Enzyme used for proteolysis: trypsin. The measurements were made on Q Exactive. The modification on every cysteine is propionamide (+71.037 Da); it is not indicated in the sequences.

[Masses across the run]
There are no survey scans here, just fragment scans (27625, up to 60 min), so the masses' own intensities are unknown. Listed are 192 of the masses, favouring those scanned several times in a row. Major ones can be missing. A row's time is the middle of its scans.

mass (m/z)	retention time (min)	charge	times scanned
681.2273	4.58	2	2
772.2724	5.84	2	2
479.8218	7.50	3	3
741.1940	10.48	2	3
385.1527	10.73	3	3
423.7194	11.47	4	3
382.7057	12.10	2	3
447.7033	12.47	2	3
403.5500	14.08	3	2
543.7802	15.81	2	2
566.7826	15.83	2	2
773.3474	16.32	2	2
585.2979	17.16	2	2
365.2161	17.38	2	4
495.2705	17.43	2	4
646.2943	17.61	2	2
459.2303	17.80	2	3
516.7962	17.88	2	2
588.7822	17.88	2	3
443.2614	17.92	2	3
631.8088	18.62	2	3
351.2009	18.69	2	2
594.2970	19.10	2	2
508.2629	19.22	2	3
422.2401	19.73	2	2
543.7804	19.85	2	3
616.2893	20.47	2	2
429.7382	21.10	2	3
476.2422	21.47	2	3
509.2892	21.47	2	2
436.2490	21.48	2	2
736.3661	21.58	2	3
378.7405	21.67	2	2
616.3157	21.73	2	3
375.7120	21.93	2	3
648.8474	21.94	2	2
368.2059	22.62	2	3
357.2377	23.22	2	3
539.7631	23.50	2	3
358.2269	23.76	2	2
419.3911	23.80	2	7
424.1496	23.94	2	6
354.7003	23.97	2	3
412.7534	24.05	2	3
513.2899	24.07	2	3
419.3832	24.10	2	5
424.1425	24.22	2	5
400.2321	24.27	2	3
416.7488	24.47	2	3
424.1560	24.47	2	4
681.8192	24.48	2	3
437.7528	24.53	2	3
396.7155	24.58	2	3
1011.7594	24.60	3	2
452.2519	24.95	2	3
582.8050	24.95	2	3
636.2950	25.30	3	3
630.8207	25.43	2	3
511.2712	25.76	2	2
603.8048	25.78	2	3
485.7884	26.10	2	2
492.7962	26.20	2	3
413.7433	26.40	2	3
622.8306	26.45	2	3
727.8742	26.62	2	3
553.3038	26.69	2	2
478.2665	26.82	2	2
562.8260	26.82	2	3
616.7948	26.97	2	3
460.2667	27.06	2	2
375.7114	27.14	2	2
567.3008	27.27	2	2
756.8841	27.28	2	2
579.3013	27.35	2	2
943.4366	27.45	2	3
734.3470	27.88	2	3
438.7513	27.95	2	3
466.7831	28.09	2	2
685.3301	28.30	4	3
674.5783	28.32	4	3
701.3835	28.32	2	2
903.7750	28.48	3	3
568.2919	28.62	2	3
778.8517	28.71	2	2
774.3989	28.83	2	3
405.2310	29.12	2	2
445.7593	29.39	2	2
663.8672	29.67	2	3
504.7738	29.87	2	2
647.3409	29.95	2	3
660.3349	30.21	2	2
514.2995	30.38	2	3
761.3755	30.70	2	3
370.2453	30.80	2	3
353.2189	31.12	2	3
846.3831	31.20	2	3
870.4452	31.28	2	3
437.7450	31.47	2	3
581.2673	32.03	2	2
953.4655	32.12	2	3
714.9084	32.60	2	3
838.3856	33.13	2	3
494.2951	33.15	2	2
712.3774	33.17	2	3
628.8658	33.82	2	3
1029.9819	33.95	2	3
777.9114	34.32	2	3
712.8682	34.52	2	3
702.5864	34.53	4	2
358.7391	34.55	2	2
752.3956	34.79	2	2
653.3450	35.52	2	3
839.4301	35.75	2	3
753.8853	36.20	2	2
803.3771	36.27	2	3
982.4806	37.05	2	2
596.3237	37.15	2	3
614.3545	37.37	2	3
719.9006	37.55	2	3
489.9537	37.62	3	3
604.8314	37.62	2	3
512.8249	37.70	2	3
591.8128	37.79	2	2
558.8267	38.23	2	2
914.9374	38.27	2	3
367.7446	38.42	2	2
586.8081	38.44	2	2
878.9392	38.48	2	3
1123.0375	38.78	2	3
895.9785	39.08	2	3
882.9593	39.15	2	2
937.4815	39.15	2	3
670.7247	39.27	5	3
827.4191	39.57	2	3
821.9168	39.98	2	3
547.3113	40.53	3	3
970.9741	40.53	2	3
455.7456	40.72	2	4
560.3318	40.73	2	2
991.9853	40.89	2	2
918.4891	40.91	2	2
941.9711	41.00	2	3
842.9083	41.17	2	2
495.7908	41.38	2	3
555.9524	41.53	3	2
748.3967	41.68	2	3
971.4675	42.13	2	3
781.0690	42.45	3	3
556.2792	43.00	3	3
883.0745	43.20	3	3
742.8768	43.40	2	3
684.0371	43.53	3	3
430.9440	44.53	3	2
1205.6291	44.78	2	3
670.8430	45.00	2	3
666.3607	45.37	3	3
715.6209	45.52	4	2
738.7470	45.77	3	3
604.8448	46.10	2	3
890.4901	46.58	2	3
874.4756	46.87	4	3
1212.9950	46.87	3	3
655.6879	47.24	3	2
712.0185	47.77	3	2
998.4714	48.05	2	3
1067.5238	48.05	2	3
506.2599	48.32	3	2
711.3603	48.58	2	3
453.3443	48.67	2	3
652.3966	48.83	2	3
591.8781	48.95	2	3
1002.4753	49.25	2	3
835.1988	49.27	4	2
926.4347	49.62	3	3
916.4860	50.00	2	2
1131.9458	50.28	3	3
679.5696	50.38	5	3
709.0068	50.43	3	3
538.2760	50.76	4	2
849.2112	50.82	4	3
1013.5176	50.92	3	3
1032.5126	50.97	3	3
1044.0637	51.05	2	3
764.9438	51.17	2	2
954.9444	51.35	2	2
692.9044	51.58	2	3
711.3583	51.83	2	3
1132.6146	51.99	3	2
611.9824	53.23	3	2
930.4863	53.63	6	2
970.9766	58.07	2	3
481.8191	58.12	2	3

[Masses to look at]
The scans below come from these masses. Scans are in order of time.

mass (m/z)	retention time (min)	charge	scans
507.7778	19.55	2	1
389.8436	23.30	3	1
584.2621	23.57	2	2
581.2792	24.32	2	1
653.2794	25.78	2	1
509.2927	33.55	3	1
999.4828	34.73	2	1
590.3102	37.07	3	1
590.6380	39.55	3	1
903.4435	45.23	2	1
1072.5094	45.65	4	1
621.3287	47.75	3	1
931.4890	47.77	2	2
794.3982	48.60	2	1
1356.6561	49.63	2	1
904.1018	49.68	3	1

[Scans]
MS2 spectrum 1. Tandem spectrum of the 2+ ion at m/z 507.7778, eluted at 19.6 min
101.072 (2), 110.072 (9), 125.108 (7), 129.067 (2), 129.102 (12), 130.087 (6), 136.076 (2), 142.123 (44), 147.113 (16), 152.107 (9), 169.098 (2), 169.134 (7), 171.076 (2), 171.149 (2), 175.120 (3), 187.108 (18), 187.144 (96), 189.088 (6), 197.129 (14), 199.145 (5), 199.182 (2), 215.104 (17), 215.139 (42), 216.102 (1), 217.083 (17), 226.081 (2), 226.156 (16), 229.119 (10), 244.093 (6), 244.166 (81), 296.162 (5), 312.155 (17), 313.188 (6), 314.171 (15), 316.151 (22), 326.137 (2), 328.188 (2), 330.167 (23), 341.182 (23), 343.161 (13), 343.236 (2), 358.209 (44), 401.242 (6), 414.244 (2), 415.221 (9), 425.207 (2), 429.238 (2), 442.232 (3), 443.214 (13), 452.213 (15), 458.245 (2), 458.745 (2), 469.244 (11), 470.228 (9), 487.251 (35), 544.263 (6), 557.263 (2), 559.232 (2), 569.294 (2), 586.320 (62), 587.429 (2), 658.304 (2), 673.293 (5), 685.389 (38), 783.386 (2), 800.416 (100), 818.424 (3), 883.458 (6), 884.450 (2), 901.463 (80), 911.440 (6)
Proposed peptide: ITDVVENPK (firm)
Peaks accounted for: 129.10 (y1-H2O); 130.09 (y1-NH3); 147.11 (y1); 171.15 (int(VV-CO)); 187.11 (int(DV-CO)); 187.14 (a2); 189.09 (int(TD-CO)); 197.13 (b2-H2O); 199.15 (int(VV)); 215.10 (int(DV)); 215.14 (b2); 217.08 (int(TD)); 226.08 (int(EN-H2O)); 226.16 (y2-H2O); 229.12 (int(VE)); 244.09 (int(EN)); 244.17 (y2); 312.16 (b3-H2O); 314.17 (int(DVV)); 316.15 (int(TDV)); 328.19 (int(VVE)); 330.17 (b3); 341.18 (y3-NH3); 343.16 (int(VEN)); 358.21 (y3); 401.24 (a4); 415.22 (int(TDVV)); 429.24 (b4); 442.23 (y8-H2O 2+); 443.21 (int(DVVE)); 469.24 (y4-H2O); 470.23 (y4-NH3); 487.25 (y4); 569.29 (y5-NH3); 586.32 (y5); 685.39 (y6); 783.39 (y7-NH3); 800.42 (y7); 883.46 (y8-H2O); 901.46 (y8)

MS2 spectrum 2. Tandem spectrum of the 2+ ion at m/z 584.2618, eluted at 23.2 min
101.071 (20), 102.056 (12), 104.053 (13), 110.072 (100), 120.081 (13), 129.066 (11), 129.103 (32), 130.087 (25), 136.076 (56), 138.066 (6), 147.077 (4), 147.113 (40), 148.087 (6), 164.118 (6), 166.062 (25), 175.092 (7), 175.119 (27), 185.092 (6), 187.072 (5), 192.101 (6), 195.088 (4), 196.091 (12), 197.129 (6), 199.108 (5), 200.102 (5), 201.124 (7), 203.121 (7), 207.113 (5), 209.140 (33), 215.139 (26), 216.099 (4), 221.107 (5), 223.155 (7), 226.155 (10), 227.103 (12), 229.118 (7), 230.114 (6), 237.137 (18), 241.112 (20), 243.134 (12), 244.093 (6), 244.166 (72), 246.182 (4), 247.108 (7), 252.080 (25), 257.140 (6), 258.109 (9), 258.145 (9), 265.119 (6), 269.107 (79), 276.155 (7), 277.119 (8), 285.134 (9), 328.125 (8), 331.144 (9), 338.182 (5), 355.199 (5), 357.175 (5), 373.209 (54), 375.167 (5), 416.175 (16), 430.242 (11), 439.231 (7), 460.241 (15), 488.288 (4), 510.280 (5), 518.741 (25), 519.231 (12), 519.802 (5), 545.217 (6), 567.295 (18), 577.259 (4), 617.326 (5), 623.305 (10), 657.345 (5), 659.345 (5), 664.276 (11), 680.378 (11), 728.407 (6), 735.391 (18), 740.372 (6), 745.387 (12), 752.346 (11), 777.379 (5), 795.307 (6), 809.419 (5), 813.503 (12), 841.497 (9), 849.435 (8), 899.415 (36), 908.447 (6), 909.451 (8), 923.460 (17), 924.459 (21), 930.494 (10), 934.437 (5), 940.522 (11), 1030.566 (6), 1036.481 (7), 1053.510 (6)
Proposed peptide: MHFEYSPEK (firm)
Peaks accounted for: 102.06 (imm. E); 104.05 (imm. M); 110.07 (imm. H); 120.08 (imm. F); 129.10 (y1-H2O); 130.09 (y1-NH3); 136.08 (imm. Y); 147.11 (y1); 185.09 (int(SP)); 199.11 (int(PE-CO)); 227.10 (int(PE)); 241.11 (a2); 257.14 (int(HF-CO)); 258.15 (y2-H2O); 269.11 (b2); 276.16 (y2); 277.12 (int(FE)); 285.13 (int(HF)); 355.20 (y3-H2O); 373.21 (y3); 416.18 (b3); 460.24 (y4); 518.74 (y8 2+); 545.22 (b4); 623.31 (y5); 752.35 (y6); 795.31 (b6); 899.42 (y7); 1036.48 (y8)

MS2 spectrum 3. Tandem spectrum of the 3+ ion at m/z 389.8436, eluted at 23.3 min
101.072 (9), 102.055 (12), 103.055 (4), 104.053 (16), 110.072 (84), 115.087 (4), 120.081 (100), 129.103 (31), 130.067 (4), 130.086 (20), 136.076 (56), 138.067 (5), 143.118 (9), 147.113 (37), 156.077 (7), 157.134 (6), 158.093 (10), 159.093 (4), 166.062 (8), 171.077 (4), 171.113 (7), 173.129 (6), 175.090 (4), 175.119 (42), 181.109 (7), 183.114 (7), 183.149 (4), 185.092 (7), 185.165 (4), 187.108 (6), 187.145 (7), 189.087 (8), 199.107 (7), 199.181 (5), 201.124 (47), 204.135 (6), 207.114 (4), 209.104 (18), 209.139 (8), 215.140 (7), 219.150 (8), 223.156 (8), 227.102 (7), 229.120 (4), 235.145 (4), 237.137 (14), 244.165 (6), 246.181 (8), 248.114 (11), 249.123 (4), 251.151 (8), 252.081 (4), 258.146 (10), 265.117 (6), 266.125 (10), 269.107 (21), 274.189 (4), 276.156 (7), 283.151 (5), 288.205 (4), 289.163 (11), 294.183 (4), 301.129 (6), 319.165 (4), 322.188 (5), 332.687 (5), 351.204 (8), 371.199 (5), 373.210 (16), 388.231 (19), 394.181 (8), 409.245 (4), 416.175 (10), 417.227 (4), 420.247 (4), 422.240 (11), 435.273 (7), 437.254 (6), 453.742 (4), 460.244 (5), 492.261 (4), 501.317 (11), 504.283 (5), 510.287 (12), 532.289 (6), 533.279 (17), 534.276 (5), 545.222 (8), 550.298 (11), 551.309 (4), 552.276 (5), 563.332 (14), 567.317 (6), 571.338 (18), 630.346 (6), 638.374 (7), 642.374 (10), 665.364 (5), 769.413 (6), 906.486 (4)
The same neutral mass as scan 2, at another charge and at about the same time. The peaks in common include scan 2's b2, b3, b4, y1, y2, y3 and y4.
Proposed peptide: MHFEYSPEK (firm)
Peaks accounted for: 102.06 (imm. E); 104.05 (imm. M); 110.07 (imm. H); 120.08 (imm. F); 129.10 (y1-H2O); 130.07 (y2-NH3 2+); 130.09 (y1-NH3); 136.08 (imm. Y); 147.11 (y1); 187.11 (y3 2+); 258.15 (y2-H2O); 269.11 (b2); 276.16 (y2); 373.21 (y3); 416.18 (b3); 460.24 (y4); 545.22 (b4)

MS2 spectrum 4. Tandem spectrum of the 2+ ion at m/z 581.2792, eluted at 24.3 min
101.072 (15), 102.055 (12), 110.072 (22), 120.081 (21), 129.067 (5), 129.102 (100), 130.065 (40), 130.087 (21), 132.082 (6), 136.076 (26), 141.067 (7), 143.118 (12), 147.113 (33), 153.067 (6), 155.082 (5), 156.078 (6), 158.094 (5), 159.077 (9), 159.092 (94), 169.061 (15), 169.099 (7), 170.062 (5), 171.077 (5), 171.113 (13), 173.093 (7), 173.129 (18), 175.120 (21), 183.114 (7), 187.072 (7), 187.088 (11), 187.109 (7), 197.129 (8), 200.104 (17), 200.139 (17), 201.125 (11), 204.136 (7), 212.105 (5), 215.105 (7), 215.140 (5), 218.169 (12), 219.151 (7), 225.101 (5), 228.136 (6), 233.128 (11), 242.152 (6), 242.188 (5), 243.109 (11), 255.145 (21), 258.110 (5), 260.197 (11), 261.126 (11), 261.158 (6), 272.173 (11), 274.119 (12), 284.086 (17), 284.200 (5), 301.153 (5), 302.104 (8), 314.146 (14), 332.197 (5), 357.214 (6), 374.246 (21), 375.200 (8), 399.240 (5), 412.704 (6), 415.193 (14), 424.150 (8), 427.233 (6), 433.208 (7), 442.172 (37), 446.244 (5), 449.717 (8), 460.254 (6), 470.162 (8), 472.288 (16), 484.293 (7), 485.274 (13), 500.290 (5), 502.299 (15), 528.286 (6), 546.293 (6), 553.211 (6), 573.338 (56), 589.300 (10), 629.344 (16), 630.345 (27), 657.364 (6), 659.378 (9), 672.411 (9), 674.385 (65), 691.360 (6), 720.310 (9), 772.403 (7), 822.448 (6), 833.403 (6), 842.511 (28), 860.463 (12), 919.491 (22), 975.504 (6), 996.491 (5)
Proposed peptide: EGDWTAQNIK (firm)
Peaks accounted for: 101.07 (imm. Q); 102.06 (a1); 129.10 (y1-H2O); 130.09 (y1-NH3); 147.11 (y1); 159.08 (a2); 159.09 (imm. W); 169.06 (b2-H2O); 187.07 (b2); 260.20 (y2); 284.09 (b3-H2O); 301.15 (int(TAQ)); 314.15 (int(AQN)); 357.21 (y3-NH3); 415.19 (int(TAQN)); 427.23 (int(AQNI)); 485.27 (y4-NH3); 502.30 (y4); 573.34 (y5); 657.36 (y6-NH3); 674.39 (y6); 860.46 (y7)
Probable second peptide in the scan: IKPYLLNDGK/2 at m/z 580.84, with 204.14 (y2); 242.19 (b2); 433.21 (y4); 546.29 (y5); 659.38 (y6); 842.51 (b7); 919.49 (y8)

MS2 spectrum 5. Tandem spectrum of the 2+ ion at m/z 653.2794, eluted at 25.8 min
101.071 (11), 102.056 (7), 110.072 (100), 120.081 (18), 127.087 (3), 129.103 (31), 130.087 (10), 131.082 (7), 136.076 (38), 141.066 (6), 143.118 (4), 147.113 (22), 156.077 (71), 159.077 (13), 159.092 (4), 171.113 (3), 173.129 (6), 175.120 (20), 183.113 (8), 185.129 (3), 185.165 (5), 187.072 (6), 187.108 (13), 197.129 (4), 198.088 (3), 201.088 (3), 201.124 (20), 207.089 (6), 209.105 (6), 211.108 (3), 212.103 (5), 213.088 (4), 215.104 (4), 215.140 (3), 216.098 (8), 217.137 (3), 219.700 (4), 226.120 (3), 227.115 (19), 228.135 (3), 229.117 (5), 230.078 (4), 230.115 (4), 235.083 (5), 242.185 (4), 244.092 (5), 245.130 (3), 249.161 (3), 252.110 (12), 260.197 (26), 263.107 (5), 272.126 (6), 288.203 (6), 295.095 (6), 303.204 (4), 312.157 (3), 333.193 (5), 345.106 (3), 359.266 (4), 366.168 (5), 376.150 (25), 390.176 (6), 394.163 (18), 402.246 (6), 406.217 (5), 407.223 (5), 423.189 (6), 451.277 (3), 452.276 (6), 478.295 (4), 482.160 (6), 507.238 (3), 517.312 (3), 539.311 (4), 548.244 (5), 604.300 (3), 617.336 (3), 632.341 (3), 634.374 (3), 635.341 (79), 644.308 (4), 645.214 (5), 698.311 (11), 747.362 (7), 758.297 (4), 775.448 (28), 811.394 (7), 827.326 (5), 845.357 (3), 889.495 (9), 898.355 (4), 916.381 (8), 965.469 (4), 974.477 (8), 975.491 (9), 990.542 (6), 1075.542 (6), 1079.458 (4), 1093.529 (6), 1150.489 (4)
Proposed peptide: HNDDYLSAYAH (firm)
Peaks accounted for: 110.07 (imm. H); 136.08 (imm. Y); 156.08 (y1); 209.11 (y2-H2O); 227.12 (y2); 235.08 (b2-NH3); 252.11 (b2); 345.11 (int(NDD)); 390.18 (y3); 482.16 (b4); 548.24 (y5); 645.21 (b5); 758.30 (b6); 827.33 (b7-H2O); 845.36 (b7); 898.36 (b8-H2O); 916.38 (b8); 1079.46 (b9); 1150.49 (b10)

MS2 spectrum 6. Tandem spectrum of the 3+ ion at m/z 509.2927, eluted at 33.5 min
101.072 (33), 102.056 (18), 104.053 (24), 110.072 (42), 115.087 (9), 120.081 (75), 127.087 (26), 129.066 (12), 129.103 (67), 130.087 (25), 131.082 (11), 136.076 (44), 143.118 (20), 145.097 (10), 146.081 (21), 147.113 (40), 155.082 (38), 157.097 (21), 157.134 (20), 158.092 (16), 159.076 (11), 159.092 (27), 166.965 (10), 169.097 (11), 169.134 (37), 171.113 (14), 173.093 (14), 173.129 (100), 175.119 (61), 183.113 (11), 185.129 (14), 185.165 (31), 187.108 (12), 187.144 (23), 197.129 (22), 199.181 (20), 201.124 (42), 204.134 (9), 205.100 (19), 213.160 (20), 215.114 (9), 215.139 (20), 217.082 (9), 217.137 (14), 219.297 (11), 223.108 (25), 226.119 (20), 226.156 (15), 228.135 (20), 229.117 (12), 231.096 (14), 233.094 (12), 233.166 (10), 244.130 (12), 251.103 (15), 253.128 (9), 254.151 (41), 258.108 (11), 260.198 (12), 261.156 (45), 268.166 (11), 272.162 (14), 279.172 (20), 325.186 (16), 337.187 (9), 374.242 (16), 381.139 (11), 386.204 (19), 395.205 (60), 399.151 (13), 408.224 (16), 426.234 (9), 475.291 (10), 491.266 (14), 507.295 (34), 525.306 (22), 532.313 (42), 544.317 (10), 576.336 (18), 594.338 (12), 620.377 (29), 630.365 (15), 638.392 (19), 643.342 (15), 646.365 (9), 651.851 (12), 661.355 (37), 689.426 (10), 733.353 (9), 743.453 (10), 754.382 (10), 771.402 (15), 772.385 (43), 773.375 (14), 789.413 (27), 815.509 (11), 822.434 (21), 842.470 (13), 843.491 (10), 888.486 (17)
Proposed peptide: GPVATVLVQEGTLNK (firm)
Peaks accounted for: 101.07 (imm. Q); 102.06 (imm. E); 127.09 (a2); 129.10 (y1-H2O); 130.09 (y1-NH3); 131.08 (y2 2+); 147.11 (y1); 155.08 (b2); 226.16 (a3); 244.13 (y2-NH3); 254.15 (b3); 261.16 (y2); 268.17 (int(PVA)); 272.16 (int(VAT)); 325.19 (b4); 374.24 (y3); 386.20 (y7-H2O 2+); 395.21 (y7 2+); 408.22 (b5-H2O); 426.23 (b5); 475.29 (y4); 507.30 (b6-H2O); 525.31 (b6); 532.31 (y5); 620.38 (b7-H2O); 638.39 (b7); 643.34 (y6-H2O); 661.36 (y6); 771.40 (y7-H2O); 772.39 (y7-NH3); 789.41 (y7); 888.49 (y8)

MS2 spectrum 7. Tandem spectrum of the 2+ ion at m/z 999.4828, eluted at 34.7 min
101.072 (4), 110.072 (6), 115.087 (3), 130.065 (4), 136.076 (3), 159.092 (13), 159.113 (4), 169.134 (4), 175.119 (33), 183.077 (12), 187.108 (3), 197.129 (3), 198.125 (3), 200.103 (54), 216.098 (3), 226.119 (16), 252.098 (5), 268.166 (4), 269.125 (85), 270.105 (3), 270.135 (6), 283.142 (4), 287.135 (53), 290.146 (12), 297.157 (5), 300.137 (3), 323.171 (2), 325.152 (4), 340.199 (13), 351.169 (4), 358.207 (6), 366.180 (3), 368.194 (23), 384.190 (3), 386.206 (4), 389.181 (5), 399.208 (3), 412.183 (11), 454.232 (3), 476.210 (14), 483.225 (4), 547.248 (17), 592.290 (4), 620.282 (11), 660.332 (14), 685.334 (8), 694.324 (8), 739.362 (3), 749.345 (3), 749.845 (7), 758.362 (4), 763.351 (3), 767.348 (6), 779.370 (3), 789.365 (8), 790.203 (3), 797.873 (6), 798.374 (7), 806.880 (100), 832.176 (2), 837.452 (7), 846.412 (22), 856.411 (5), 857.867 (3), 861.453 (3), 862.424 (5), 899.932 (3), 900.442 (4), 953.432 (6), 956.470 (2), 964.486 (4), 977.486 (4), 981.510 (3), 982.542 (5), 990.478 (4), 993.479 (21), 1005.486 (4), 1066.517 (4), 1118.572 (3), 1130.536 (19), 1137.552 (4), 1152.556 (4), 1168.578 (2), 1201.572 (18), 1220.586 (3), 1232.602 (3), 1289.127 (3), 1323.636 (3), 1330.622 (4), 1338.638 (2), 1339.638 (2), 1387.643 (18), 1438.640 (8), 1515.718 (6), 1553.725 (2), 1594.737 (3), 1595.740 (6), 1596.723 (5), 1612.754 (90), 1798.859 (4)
Proposed peptide: AQSVPQGEAHFWLAGEDR (firm)
Peaks accounted for: 101.07 (imm. Q); 110.07 (imm. H); 159.09 (imm. W); 159.11 (int(SV-CO)); 169.13 (int(VP-CO)); 175.12 (y1); 183.08 (b2-NH3); 187.11 (int(SV)); 197.13 (int(VP)); 198.13 (int(PQ-CO)); 200.10 (b2); 216.10 (int(QS)); 226.12 (int(PQ)); 269.13 (b3-H2O); 283.14 (int(PQG)); 287.14 (b3); 290.15 (y2); 358.21 (a4); 368.19 (b4-H2O); 386.21 (b4); 412.18 (int(PQGE)); 476.21 (y4); 547.25 (y5); 592.29 (y10-H2O 2+); 620.28 (int(PQGEAH)); 660.33 (y6); 694.32 (y12 2+); 749.35 (y13-H2O 2+); 749.85 (y13-NH3 2+); 758.36 (y13 2+); 779.37 (b8-H2O); 797.87 (y14-H2O 2+); 798.37 (y14-NH3 2+); 806.88 (y14 2+); 846.41 (y7); 856.41 (y15 2+); 899.93 (y16 2+); 977.49 (a10); 990.48 (prec-H2O 2+); 993.48 (y8); 1005.49 (b10); 1130.54 (y9); 1152.56 (b11); 1201.57 (y10); 1330.62 (y11); 1338.64 (b12); 1339.64 (b12 M+1); 1387.64 (y12); 1594.74 (y14-H2O); 1595.74 (y14-NH3); 1612.75 (y14); 1798.86 (y16)

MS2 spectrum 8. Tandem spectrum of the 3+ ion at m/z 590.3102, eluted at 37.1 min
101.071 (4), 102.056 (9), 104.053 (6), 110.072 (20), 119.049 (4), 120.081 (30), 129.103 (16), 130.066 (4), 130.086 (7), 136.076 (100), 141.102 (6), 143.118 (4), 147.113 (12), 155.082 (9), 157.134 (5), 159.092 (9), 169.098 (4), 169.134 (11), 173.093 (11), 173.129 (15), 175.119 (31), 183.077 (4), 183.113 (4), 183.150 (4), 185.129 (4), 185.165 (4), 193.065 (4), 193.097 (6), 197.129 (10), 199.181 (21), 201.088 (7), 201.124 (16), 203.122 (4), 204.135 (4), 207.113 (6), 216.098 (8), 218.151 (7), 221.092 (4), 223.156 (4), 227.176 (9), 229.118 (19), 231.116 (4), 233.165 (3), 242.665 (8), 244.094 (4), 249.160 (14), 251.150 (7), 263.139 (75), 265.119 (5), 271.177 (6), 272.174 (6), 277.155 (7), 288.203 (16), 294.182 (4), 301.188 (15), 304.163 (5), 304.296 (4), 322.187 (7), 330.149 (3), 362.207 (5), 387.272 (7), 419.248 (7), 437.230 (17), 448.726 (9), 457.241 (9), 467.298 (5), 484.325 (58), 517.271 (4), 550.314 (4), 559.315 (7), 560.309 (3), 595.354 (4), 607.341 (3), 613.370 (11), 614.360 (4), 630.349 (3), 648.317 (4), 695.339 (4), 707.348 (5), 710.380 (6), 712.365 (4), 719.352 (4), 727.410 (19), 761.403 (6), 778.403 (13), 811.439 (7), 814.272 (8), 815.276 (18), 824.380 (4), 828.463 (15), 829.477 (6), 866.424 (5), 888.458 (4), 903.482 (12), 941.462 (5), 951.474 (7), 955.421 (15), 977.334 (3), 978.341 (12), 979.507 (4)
Proposed peptide: LWHLGNGYTNEPVLR (firm)
Peaks accounted for: 102.06 (imm. E); 110.07 (imm. H); 136.08 (imm. Y); 159.09 (imm. W); 175.12 (y1); 242.67 (y4 2+); 271.18 (y2-NH3); 272.17 (a2); 288.20 (y2); 387.27 (y3); 437.23 (b3); 467.30 (y4-NH3); 484.33 (y4); 550.31 (b4); 595.35 (y5-H2O); 607.34 (b5); 613.37 (y5); 710.38 (y6-NH3); 727.41 (y6); 778.40 (b7); 811.44 (y7-NH3); 828.46 (y7); 941.46 (b8)

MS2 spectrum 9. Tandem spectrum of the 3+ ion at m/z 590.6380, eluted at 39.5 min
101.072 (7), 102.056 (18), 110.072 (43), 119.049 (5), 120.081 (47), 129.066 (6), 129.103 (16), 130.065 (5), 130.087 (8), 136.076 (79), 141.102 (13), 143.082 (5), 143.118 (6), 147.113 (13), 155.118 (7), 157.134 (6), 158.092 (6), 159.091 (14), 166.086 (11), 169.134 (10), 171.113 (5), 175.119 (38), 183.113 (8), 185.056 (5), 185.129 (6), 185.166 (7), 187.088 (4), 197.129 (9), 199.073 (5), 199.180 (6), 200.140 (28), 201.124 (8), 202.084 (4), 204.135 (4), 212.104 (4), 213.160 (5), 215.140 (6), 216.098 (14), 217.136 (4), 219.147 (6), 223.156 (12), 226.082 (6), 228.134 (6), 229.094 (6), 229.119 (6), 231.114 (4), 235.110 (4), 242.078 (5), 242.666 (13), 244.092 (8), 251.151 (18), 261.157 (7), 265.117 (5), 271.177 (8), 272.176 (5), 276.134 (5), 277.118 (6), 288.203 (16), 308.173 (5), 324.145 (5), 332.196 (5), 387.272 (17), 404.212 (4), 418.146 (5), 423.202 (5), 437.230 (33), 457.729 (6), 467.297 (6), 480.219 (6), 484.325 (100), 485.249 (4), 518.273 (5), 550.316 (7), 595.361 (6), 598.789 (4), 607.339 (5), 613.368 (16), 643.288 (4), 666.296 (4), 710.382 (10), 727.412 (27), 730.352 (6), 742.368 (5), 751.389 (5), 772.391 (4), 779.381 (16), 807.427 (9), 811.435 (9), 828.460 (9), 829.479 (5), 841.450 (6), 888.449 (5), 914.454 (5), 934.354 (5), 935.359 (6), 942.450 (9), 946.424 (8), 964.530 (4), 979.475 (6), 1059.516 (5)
Against scan 8, the neutral mass is about 0.98 Da heavier. The peaks in common include scan 8's y1, y2, y3, y4, y4 2+, y5, y6 and y7. Moved by the same mass: that scan's b7 to 779.38, b8 to 942.45.
Proposed peptide: LWHLGN(deam)GYTNEPVLR (firm)
Peaks accounted for: 102.06 (imm. E); 110.07 (imm. H); 136.08 (imm. Y); 143.12 (int(LG-CO)); 158.09 (y1-NH3); 159.09 (imm. W); 169.13 (int(PV-CO)); 171.11 (int(LG)); 175.12 (y1); 185.17 (int(VL-CO)); 197.13 (int(PV)); 213.16 (int(VL)); 216.10 (int(TN)); 223.16 (int(HL-CO)); 226.08 (int(NE-H2O)); 242.67 (y4 2+); 244.09 (int(NE)); 251.15 (int(HL)); 265.12 (int(YT)); 271.18 (y2-NH3); 272.18 (a2); 288.20 (y2); 308.17 (int(HLG)); 324.15 (int(WH)); 387.27 (y3); 423.20 (int(HLGN(deam))); 437.23 (b3); 467.30 (y4-NH3); 484.33 (y4); 550.32 (b4); 595.36 (y5-H2O); 607.34 (b5); 613.37 (y5); 710.38 (y6-NH3); 727.41 (y6); 751.39 (a7); 779.38 (b7); 811.44 (y7-NH3); 828.46 (y7); 914.45 (a8); 942.45 (b8)

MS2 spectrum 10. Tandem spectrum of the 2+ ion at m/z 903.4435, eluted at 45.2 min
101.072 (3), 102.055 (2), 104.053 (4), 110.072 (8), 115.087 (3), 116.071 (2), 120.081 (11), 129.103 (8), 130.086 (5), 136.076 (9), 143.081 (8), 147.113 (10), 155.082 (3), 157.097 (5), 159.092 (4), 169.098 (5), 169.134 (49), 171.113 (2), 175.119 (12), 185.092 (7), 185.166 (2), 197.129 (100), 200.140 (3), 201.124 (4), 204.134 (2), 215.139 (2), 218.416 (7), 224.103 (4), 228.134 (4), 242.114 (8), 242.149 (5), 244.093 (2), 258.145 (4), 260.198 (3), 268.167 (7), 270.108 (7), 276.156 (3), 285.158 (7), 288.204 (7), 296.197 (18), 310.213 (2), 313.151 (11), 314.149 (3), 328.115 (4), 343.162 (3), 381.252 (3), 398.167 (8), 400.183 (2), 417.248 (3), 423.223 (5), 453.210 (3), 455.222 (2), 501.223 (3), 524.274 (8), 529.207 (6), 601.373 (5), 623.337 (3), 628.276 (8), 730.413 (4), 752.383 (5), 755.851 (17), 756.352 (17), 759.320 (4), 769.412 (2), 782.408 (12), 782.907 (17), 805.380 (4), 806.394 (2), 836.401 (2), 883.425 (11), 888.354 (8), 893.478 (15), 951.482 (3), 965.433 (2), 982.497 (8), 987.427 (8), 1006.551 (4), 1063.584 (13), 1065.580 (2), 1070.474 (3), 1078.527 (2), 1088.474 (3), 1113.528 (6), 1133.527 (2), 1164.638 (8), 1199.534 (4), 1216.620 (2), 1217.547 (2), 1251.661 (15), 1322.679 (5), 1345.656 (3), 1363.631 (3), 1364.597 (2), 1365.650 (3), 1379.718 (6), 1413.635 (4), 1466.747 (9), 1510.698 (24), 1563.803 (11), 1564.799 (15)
Proposed peptide: not identified
Some peaks fit a peptide that may have been co-isolated: AAVPSGASTGIYEALELR/2 at m/z 902.98, with 143.08 (b2); 175.12 (y1); 242.15 (b3); 288.20 (y2); 417.25 (y3); 730.41 (y6); 893.48 (y7); 1006.55 (y8); 1063.58 (y9); 1251.66 (y11); 1379.72 (y13); 1466.75 (y14); 1563.80 (y15)

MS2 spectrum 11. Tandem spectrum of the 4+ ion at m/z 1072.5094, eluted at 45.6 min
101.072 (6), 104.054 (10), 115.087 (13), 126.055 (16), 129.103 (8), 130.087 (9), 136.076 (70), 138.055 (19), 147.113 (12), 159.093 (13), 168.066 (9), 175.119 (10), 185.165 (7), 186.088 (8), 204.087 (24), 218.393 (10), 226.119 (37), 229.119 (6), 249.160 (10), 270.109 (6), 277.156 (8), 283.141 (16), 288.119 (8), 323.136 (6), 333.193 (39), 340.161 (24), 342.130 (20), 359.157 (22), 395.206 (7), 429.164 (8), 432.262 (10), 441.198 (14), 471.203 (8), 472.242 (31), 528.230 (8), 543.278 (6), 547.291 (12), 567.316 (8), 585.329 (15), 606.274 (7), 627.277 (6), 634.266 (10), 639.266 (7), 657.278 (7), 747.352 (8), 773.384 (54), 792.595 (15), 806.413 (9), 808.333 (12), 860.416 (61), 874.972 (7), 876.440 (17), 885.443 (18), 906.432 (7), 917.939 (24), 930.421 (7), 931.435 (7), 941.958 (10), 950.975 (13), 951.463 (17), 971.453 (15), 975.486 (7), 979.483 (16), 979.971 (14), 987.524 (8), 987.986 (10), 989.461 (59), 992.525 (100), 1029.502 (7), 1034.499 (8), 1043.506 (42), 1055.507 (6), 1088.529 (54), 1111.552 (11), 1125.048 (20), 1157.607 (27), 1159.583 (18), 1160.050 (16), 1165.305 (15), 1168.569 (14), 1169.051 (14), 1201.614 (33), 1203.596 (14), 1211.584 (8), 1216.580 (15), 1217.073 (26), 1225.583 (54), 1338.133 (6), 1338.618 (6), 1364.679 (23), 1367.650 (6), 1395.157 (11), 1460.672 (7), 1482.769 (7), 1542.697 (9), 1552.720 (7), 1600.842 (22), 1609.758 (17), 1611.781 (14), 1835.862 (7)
Proposed peptide: GTEAILIGHAGHPEVEGTMGQYSNPQGGMYLVESPEDVWK with an M+3 precursor (firm)
Peaks accounted for: 101.07 (imm. Q); 104.05 (imm. M); 129.10 (y1-H2O); 130.09 (y1-NH3); 136.08 (imm. Y); 147.11 (y1); 159.09 (imm. W); 186.09 (int(GQ)); 226.12 (int(PQ)); 229.12 (int(EV)); 249.16 (int(YL-CO)); 270.11 (b3-H2O); 277.16 (int(YL)); 283.14 (int(PQG)); 288.12 (b3); 333.19 (y2); 340.16 (int(NPQ)); 342.13 (int(PED)); 359.16 (b4); 429.16 (int(SPED)); 432.26 (y3); 441.20 (int(PEDV)); 471.20 (int(PQGGM)); 472.24 (b5); 547.29 (y4); 567.32 (b6-H2O); 585.33 (b6); 627.28 (int(PEDVW)); 634.27 (int(PQGGMY)); 773.38 (y6); 806.41 (b16 2+); 860.42 (y7); 876.44 (b18-H2O 2+); 885.44 (b18 2+); 917.94 (y16 2+); 941.96 (b19-H2O 2+); 950.98 (b19 2+); 971.45 (y8-H2O); 979.48 (b20 2+); 989.46 (y8); 1034.50 (b21-H2O 2+); 1043.51 (b21 2+); 1088.53 (y9); 1125.05 (b22 2+); 1157.61 (b12); 1160.05 (b23-NH3 2+); 1168.57 (b23 2+); 1201.61 (y10); 1216.58 (b24-H2O 2+); 1217.07 (b24-NH3 2+); 1225.58 (b24 2+); 1338.13 (b26 2+); 1364.68 (y11); 1395.16 (b28 2+); 1460.67 (b29 2+); 1482.77 (b15); 1609.76 (y14)

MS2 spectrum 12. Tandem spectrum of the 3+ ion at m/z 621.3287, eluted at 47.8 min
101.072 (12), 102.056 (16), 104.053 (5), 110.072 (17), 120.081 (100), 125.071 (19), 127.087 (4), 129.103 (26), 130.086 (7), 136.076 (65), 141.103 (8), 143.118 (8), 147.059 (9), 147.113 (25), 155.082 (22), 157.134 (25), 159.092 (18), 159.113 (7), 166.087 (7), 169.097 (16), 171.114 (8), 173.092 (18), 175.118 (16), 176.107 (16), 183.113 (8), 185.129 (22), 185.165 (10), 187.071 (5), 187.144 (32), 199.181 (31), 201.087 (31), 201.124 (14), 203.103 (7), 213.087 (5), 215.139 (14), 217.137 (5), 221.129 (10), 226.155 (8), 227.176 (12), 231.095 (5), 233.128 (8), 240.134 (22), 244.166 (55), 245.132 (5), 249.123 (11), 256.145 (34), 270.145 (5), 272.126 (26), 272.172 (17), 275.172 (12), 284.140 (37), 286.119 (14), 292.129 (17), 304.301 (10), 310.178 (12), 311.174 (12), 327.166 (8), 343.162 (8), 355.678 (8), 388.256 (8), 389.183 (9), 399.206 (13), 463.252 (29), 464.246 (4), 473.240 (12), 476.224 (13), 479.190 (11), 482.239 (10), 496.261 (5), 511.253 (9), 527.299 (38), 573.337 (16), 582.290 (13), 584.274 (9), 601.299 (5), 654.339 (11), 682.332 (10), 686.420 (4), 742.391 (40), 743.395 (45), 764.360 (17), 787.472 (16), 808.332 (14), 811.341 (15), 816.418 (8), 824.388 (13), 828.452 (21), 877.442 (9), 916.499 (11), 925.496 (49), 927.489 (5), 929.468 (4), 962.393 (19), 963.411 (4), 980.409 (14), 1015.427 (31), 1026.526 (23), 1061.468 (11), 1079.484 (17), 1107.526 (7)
Proposed peptide: AEAAPAAAGGGLPGMLPWPK (firm)
Peaks accounted for: 102.06 (imm. E); 104.05 (imm. M); 129.10 (y1-H2O); 130.09 (y1-NH3); 147.11 (y1); 159.09 (imm. W); 173.09 (a2); 201.09 (b2); 226.16 (y2-H2O); 240.13 (int(AAP)); 244.17 (y2); 272.13 (b3); 311.17 (int(AAPA)); 343.16 (b4); 399.21 (int(LPGM)); 463.25 (y8 2+); 496.26 (int(PGMLP)); 511.25 (b6); 527.30 (y4); 582.29 (b7); 824.39 (b11); 828.45 (y7); 925.50 (y8)

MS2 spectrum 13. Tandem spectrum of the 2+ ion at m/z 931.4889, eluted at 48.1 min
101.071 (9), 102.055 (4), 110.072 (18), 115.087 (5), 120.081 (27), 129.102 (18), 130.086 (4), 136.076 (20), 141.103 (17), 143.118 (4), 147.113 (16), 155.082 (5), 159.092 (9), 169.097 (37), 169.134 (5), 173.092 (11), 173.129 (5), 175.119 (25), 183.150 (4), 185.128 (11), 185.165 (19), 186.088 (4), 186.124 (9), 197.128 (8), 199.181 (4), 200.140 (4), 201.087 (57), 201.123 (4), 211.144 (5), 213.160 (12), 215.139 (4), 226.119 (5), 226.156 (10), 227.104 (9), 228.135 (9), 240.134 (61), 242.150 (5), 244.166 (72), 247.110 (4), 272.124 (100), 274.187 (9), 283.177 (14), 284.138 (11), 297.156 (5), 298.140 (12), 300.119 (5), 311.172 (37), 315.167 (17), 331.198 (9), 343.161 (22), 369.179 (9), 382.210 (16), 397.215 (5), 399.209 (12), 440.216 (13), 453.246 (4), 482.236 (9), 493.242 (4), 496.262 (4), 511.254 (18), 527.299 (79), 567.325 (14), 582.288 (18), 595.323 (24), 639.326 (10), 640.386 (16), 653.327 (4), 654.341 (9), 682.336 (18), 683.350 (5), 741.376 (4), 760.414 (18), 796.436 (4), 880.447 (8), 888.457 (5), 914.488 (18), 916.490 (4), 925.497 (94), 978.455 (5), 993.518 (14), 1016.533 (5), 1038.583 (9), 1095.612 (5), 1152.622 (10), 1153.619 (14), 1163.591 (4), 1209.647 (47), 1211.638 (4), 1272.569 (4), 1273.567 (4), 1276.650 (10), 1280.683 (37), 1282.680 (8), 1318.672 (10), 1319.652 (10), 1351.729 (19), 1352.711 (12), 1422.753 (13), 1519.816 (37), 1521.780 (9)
The same neutral mass as scan 12, at another charge and at about the same time. Recurring here: scan 12's b3, b4, b6, b7, y1, y2, y4 and y8.
Proposed peptide: AEAAPAAAGGGLPGMLPWPK (firm)
Peaks accounted for: 102.06 (imm. E); 129.10 (y1-H2O); 130.09 (y1-NH3); 141.10 (int(AP-CO)); 147.11 (y1); 155.08 (int(PG)); 159.09 (imm. W); 169.10 (int(AP)); 173.09 (a2); 183.15 (int(LP-CO)); 186.09 (int(AGG)); 201.09 (b2); 211.14 (int(LP)); 226.16 (y2-H2O); 228.14 (int(GGL)); 240.13 (int(AAP)); 244.17 (y2); 272.12 (b3); 284.14 (int(PW)); 311.17 (int(AAPA)); 315.17 (a4); 343.16 (b4); 369.18 (int(EAAP)); 399.21 (int(LPGM)); 440.22 (b5); 493.24 (b6-H2O); 496.26 (int(PGMLP)); 511.25 (b6); 527.30 (y4); 582.29 (b7); 640.39 (y5); 653.33 (b8); 682.34 (int(PGMLPW)); 760.41 (y16 2+); 925.50 (y8); 1038.58 (y9); 1095.61 (y10); 1152.62 (y11); 1153.62 (y11 M+1); 1209.65 (y12); 1280.68 (y13); 1351.73 (y14); 1422.75 (y15); 1519.82 (y16)

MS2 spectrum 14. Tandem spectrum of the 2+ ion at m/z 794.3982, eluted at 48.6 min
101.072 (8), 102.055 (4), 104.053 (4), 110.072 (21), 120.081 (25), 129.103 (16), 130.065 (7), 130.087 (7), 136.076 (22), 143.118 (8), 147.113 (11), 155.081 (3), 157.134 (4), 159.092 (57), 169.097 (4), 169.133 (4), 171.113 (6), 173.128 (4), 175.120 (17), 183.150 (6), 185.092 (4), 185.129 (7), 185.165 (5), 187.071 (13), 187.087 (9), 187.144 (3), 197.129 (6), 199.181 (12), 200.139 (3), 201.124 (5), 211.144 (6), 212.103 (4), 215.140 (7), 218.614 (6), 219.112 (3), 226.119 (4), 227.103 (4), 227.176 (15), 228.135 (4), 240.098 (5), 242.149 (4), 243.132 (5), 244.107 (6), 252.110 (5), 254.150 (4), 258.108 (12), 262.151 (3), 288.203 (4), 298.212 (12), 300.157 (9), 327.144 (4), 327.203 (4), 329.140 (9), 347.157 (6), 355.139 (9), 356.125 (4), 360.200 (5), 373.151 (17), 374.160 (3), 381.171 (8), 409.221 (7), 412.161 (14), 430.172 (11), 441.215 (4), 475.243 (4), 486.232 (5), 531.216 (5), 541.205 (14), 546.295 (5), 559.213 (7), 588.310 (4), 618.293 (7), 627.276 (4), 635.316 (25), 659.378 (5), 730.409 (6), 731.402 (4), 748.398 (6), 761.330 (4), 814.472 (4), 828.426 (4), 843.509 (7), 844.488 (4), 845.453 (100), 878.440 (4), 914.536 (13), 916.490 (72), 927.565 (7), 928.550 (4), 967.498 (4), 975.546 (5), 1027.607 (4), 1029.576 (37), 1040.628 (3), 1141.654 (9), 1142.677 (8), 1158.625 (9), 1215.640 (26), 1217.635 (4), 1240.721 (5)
Proposed peptide: EGWGEIAPLPEFSR (firm)
Peaks accounted for: 102.06 (a1); 120.08 (imm. F); 157.13 (int(IA-CO)); 159.09 (imm. W); 169.10 (int(AP)); 175.12 (y1); 183.15 (int(PL-CO)); 185.13 (int(IA)); 187.07 (b2); 211.14 (int(PL)); 215.14 (int(EI-CO)); 227.10 (int(PE)); 243.13 (int(EI)); 244.11 (int(GW)); 262.15 (y2); 300.16 (int(GEI)); 355.14 (b3-H2O); 373.15 (b3); 409.22 (y3); 412.16 (b4-H2O); 430.17 (b4); 486.23 (int(WGEI)); 541.21 (b5-H2O); 559.21 (b5); 618.29 (y5-NH3); 635.32 (y5); 748.40 (y6); 828.43 (y7-NH3); 845.45 (y7); 916.49 (y8); 1029.58 (y9); 1158.63 (y10); 1215.64 (y11)
Probable second peptide in the scan: SSTAVNLALALAAEGAK/2 at m/z 793.94, with 147.11 (y1); 347.16 (b4); 659.38 (y7); 730.41 (y8); 914.54 (y10); 1141.65 (y12); 1240.72 (y13)

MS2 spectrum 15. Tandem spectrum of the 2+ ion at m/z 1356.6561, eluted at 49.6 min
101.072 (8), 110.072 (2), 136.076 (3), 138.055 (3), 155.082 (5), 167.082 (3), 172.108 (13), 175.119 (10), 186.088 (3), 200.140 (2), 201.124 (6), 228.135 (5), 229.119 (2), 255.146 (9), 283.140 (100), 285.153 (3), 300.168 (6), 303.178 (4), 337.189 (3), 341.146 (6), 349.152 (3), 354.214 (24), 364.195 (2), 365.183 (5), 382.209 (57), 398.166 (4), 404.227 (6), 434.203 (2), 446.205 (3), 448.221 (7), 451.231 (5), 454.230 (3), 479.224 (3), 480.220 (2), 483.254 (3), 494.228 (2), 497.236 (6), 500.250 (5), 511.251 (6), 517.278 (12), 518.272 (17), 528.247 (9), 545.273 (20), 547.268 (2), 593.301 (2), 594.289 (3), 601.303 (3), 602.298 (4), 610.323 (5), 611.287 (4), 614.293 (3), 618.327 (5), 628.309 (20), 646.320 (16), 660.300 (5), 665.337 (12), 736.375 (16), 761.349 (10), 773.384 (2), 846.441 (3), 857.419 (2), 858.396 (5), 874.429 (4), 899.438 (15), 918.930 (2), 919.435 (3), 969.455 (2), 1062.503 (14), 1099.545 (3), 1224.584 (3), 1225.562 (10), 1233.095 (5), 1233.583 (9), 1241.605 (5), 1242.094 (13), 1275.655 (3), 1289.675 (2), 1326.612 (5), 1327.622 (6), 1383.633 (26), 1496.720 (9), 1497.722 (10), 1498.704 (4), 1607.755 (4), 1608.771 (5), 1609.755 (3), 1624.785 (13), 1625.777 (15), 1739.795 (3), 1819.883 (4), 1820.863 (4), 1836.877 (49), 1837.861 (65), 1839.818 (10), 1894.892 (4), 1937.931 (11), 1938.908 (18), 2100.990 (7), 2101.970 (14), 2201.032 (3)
Proposed peptide: DIPGQVYTPDQLGTYYYAFNTQR with an M+2 precursor (firm)
Peaks accounted for: 101.07 (imm. Q); 136.08 (imm. Y); 175.12 (y1); 201.12 (a2); 229.12 (b2); 283.14 (int(PGQ)); 303.18 (y2); 341.15 (int(PDQ)); 365.18 (b4-H2O); 382.21 (int(PGQV)); 404.23 (y3); 434.20 (int(AFNT)); 448.22 (int(GQVY)); 454.23 (int(PDQL)); 483.25 (a5); 494.23 (b5-NH3); 511.25 (b5); 518.27 (y4); 545.27 (int(PGQVY)); 593.30 (b6-NH3); 610.32 (b6); 646.32 (int(PGQVYT)); 665.34 (y5); 736.38 (y6); 773.38 (b7); 846.44 (a8); 874.43 (b8); 899.44 (y7); 918.93 (y15 2+); 919.44 (y15 2+ M+1); 969.46 (y16 2+); 1062.50 (y8); 1225.56 (y9); 1241.61 (y21 2+); 1326.61 (y10); 1327.62 (y10 M+1); 1383.63 (y11); 1496.72 (y12); 1497.72 (y12 M+1); 1607.76 (y13-NH3); 1608.77 (y13-NH3 M+1); 1624.79 (y13); 1625.78 (y13 M+1); 1739.80 (y14); 1836.88 (y15); 2100.99 (y17)

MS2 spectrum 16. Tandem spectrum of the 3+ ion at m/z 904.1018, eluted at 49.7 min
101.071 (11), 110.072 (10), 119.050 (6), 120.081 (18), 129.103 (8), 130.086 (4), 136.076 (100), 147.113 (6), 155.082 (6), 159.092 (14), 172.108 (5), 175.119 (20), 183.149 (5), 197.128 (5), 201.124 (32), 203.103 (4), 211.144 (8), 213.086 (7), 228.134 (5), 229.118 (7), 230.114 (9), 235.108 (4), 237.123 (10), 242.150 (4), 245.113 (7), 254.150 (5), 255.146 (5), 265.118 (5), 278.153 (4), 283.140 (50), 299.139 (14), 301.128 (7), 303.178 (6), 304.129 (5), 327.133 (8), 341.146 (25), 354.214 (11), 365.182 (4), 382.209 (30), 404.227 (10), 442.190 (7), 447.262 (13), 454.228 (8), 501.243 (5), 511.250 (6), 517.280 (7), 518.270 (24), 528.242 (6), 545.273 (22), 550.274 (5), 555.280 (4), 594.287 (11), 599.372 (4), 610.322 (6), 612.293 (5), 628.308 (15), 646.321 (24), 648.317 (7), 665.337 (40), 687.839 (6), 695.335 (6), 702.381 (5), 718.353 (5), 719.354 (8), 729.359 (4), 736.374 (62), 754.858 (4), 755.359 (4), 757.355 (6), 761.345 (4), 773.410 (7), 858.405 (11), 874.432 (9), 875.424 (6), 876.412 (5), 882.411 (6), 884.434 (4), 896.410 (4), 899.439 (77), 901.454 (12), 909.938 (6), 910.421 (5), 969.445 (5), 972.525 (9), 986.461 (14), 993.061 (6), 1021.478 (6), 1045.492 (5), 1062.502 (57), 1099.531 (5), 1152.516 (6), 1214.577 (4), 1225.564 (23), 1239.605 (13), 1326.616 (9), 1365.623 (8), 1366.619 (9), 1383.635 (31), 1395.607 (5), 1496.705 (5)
Proposed peptide: DIPGQVYTPDQLGTYYYAFNTQR (firm)
Peaks accounted for: 101.07 (imm. Q); 120.08 (imm. F); 136.08 (imm. Y); 155.08 (int(PG)); 175.12 (y1); 183.15 (int(IP-CO)); 201.12 (a2); 211.14 (int(IP)); 213.09 (int(PD)); 228.13 (int(QV)); 229.12 (b2); 230.11 (int(TQ)); 235.11 (int(YA)); 237.12 (int(YT-CO)); 242.15 (int(QL)); 265.12 (int(YT)); 283.14 (int(PGQ)); 299.14 (int(YY-CO)); 303.18 (y2); 327.13 (int(YY)); 341.15 (int(PDQ)); 365.18 (b4-H2O); 382.21 (int(PGQV)); 404.23 (y3); 454.23 (int(PDQL)); 501.24 (y4-NH3); 511.25 (b5); 518.27 (y4); 545.27 (int(PGQVY)); 610.32 (b6); 646.32 (int(PGQVYT)); 648.32 (y5-NH3); 665.34 (y5); 719.35 (y6-NH3); 736.37 (y6); 874.43 (b8); 882.41 (y7-NH3); 899.44 (y7); 909.94 (y15-H2O 2+); 910.42 (y15-NH3 2+); 1062.50 (y8); 1214.58 (b11); 1225.56 (y9); 1326.62 (y10); 1365.62 (y11-H2O); 1366.62 (y11-NH3); 1383.64 (y11); 1496.71 (y12)

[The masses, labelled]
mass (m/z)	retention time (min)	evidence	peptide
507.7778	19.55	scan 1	ITDVVENPK
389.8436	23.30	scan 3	MHFEYSPEK
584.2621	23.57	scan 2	MHFEYSPEK
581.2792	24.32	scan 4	EGDWTAQNIK
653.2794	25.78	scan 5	HNDDYLSAYAH
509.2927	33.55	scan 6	GPVATVLVQEGTLNK
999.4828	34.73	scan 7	AQSVPQGEAHFWLAGEDR
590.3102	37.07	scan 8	LWHLGNGYTNEPVLR
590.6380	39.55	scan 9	LWHLGN(deam)GYTNEPVLR
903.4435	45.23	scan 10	unassigned
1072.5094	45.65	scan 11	GTEAILIGHAGHPEVEGTMGQYSNPQGGMYLVESPEDVWK with an M+3 precursor
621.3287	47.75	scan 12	AEAAPAAAGGGLPGMLPWPK
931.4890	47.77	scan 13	AEAAPAAAGGGLPGMLPWPK
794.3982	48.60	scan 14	EGWGEIAPLPEFSR
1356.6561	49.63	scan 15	DIPGQVYTPDQLGTYYYAFNTQR with an M+2 precursor
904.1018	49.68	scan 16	DIPGQVYTPDQLGTYYYAFNTQR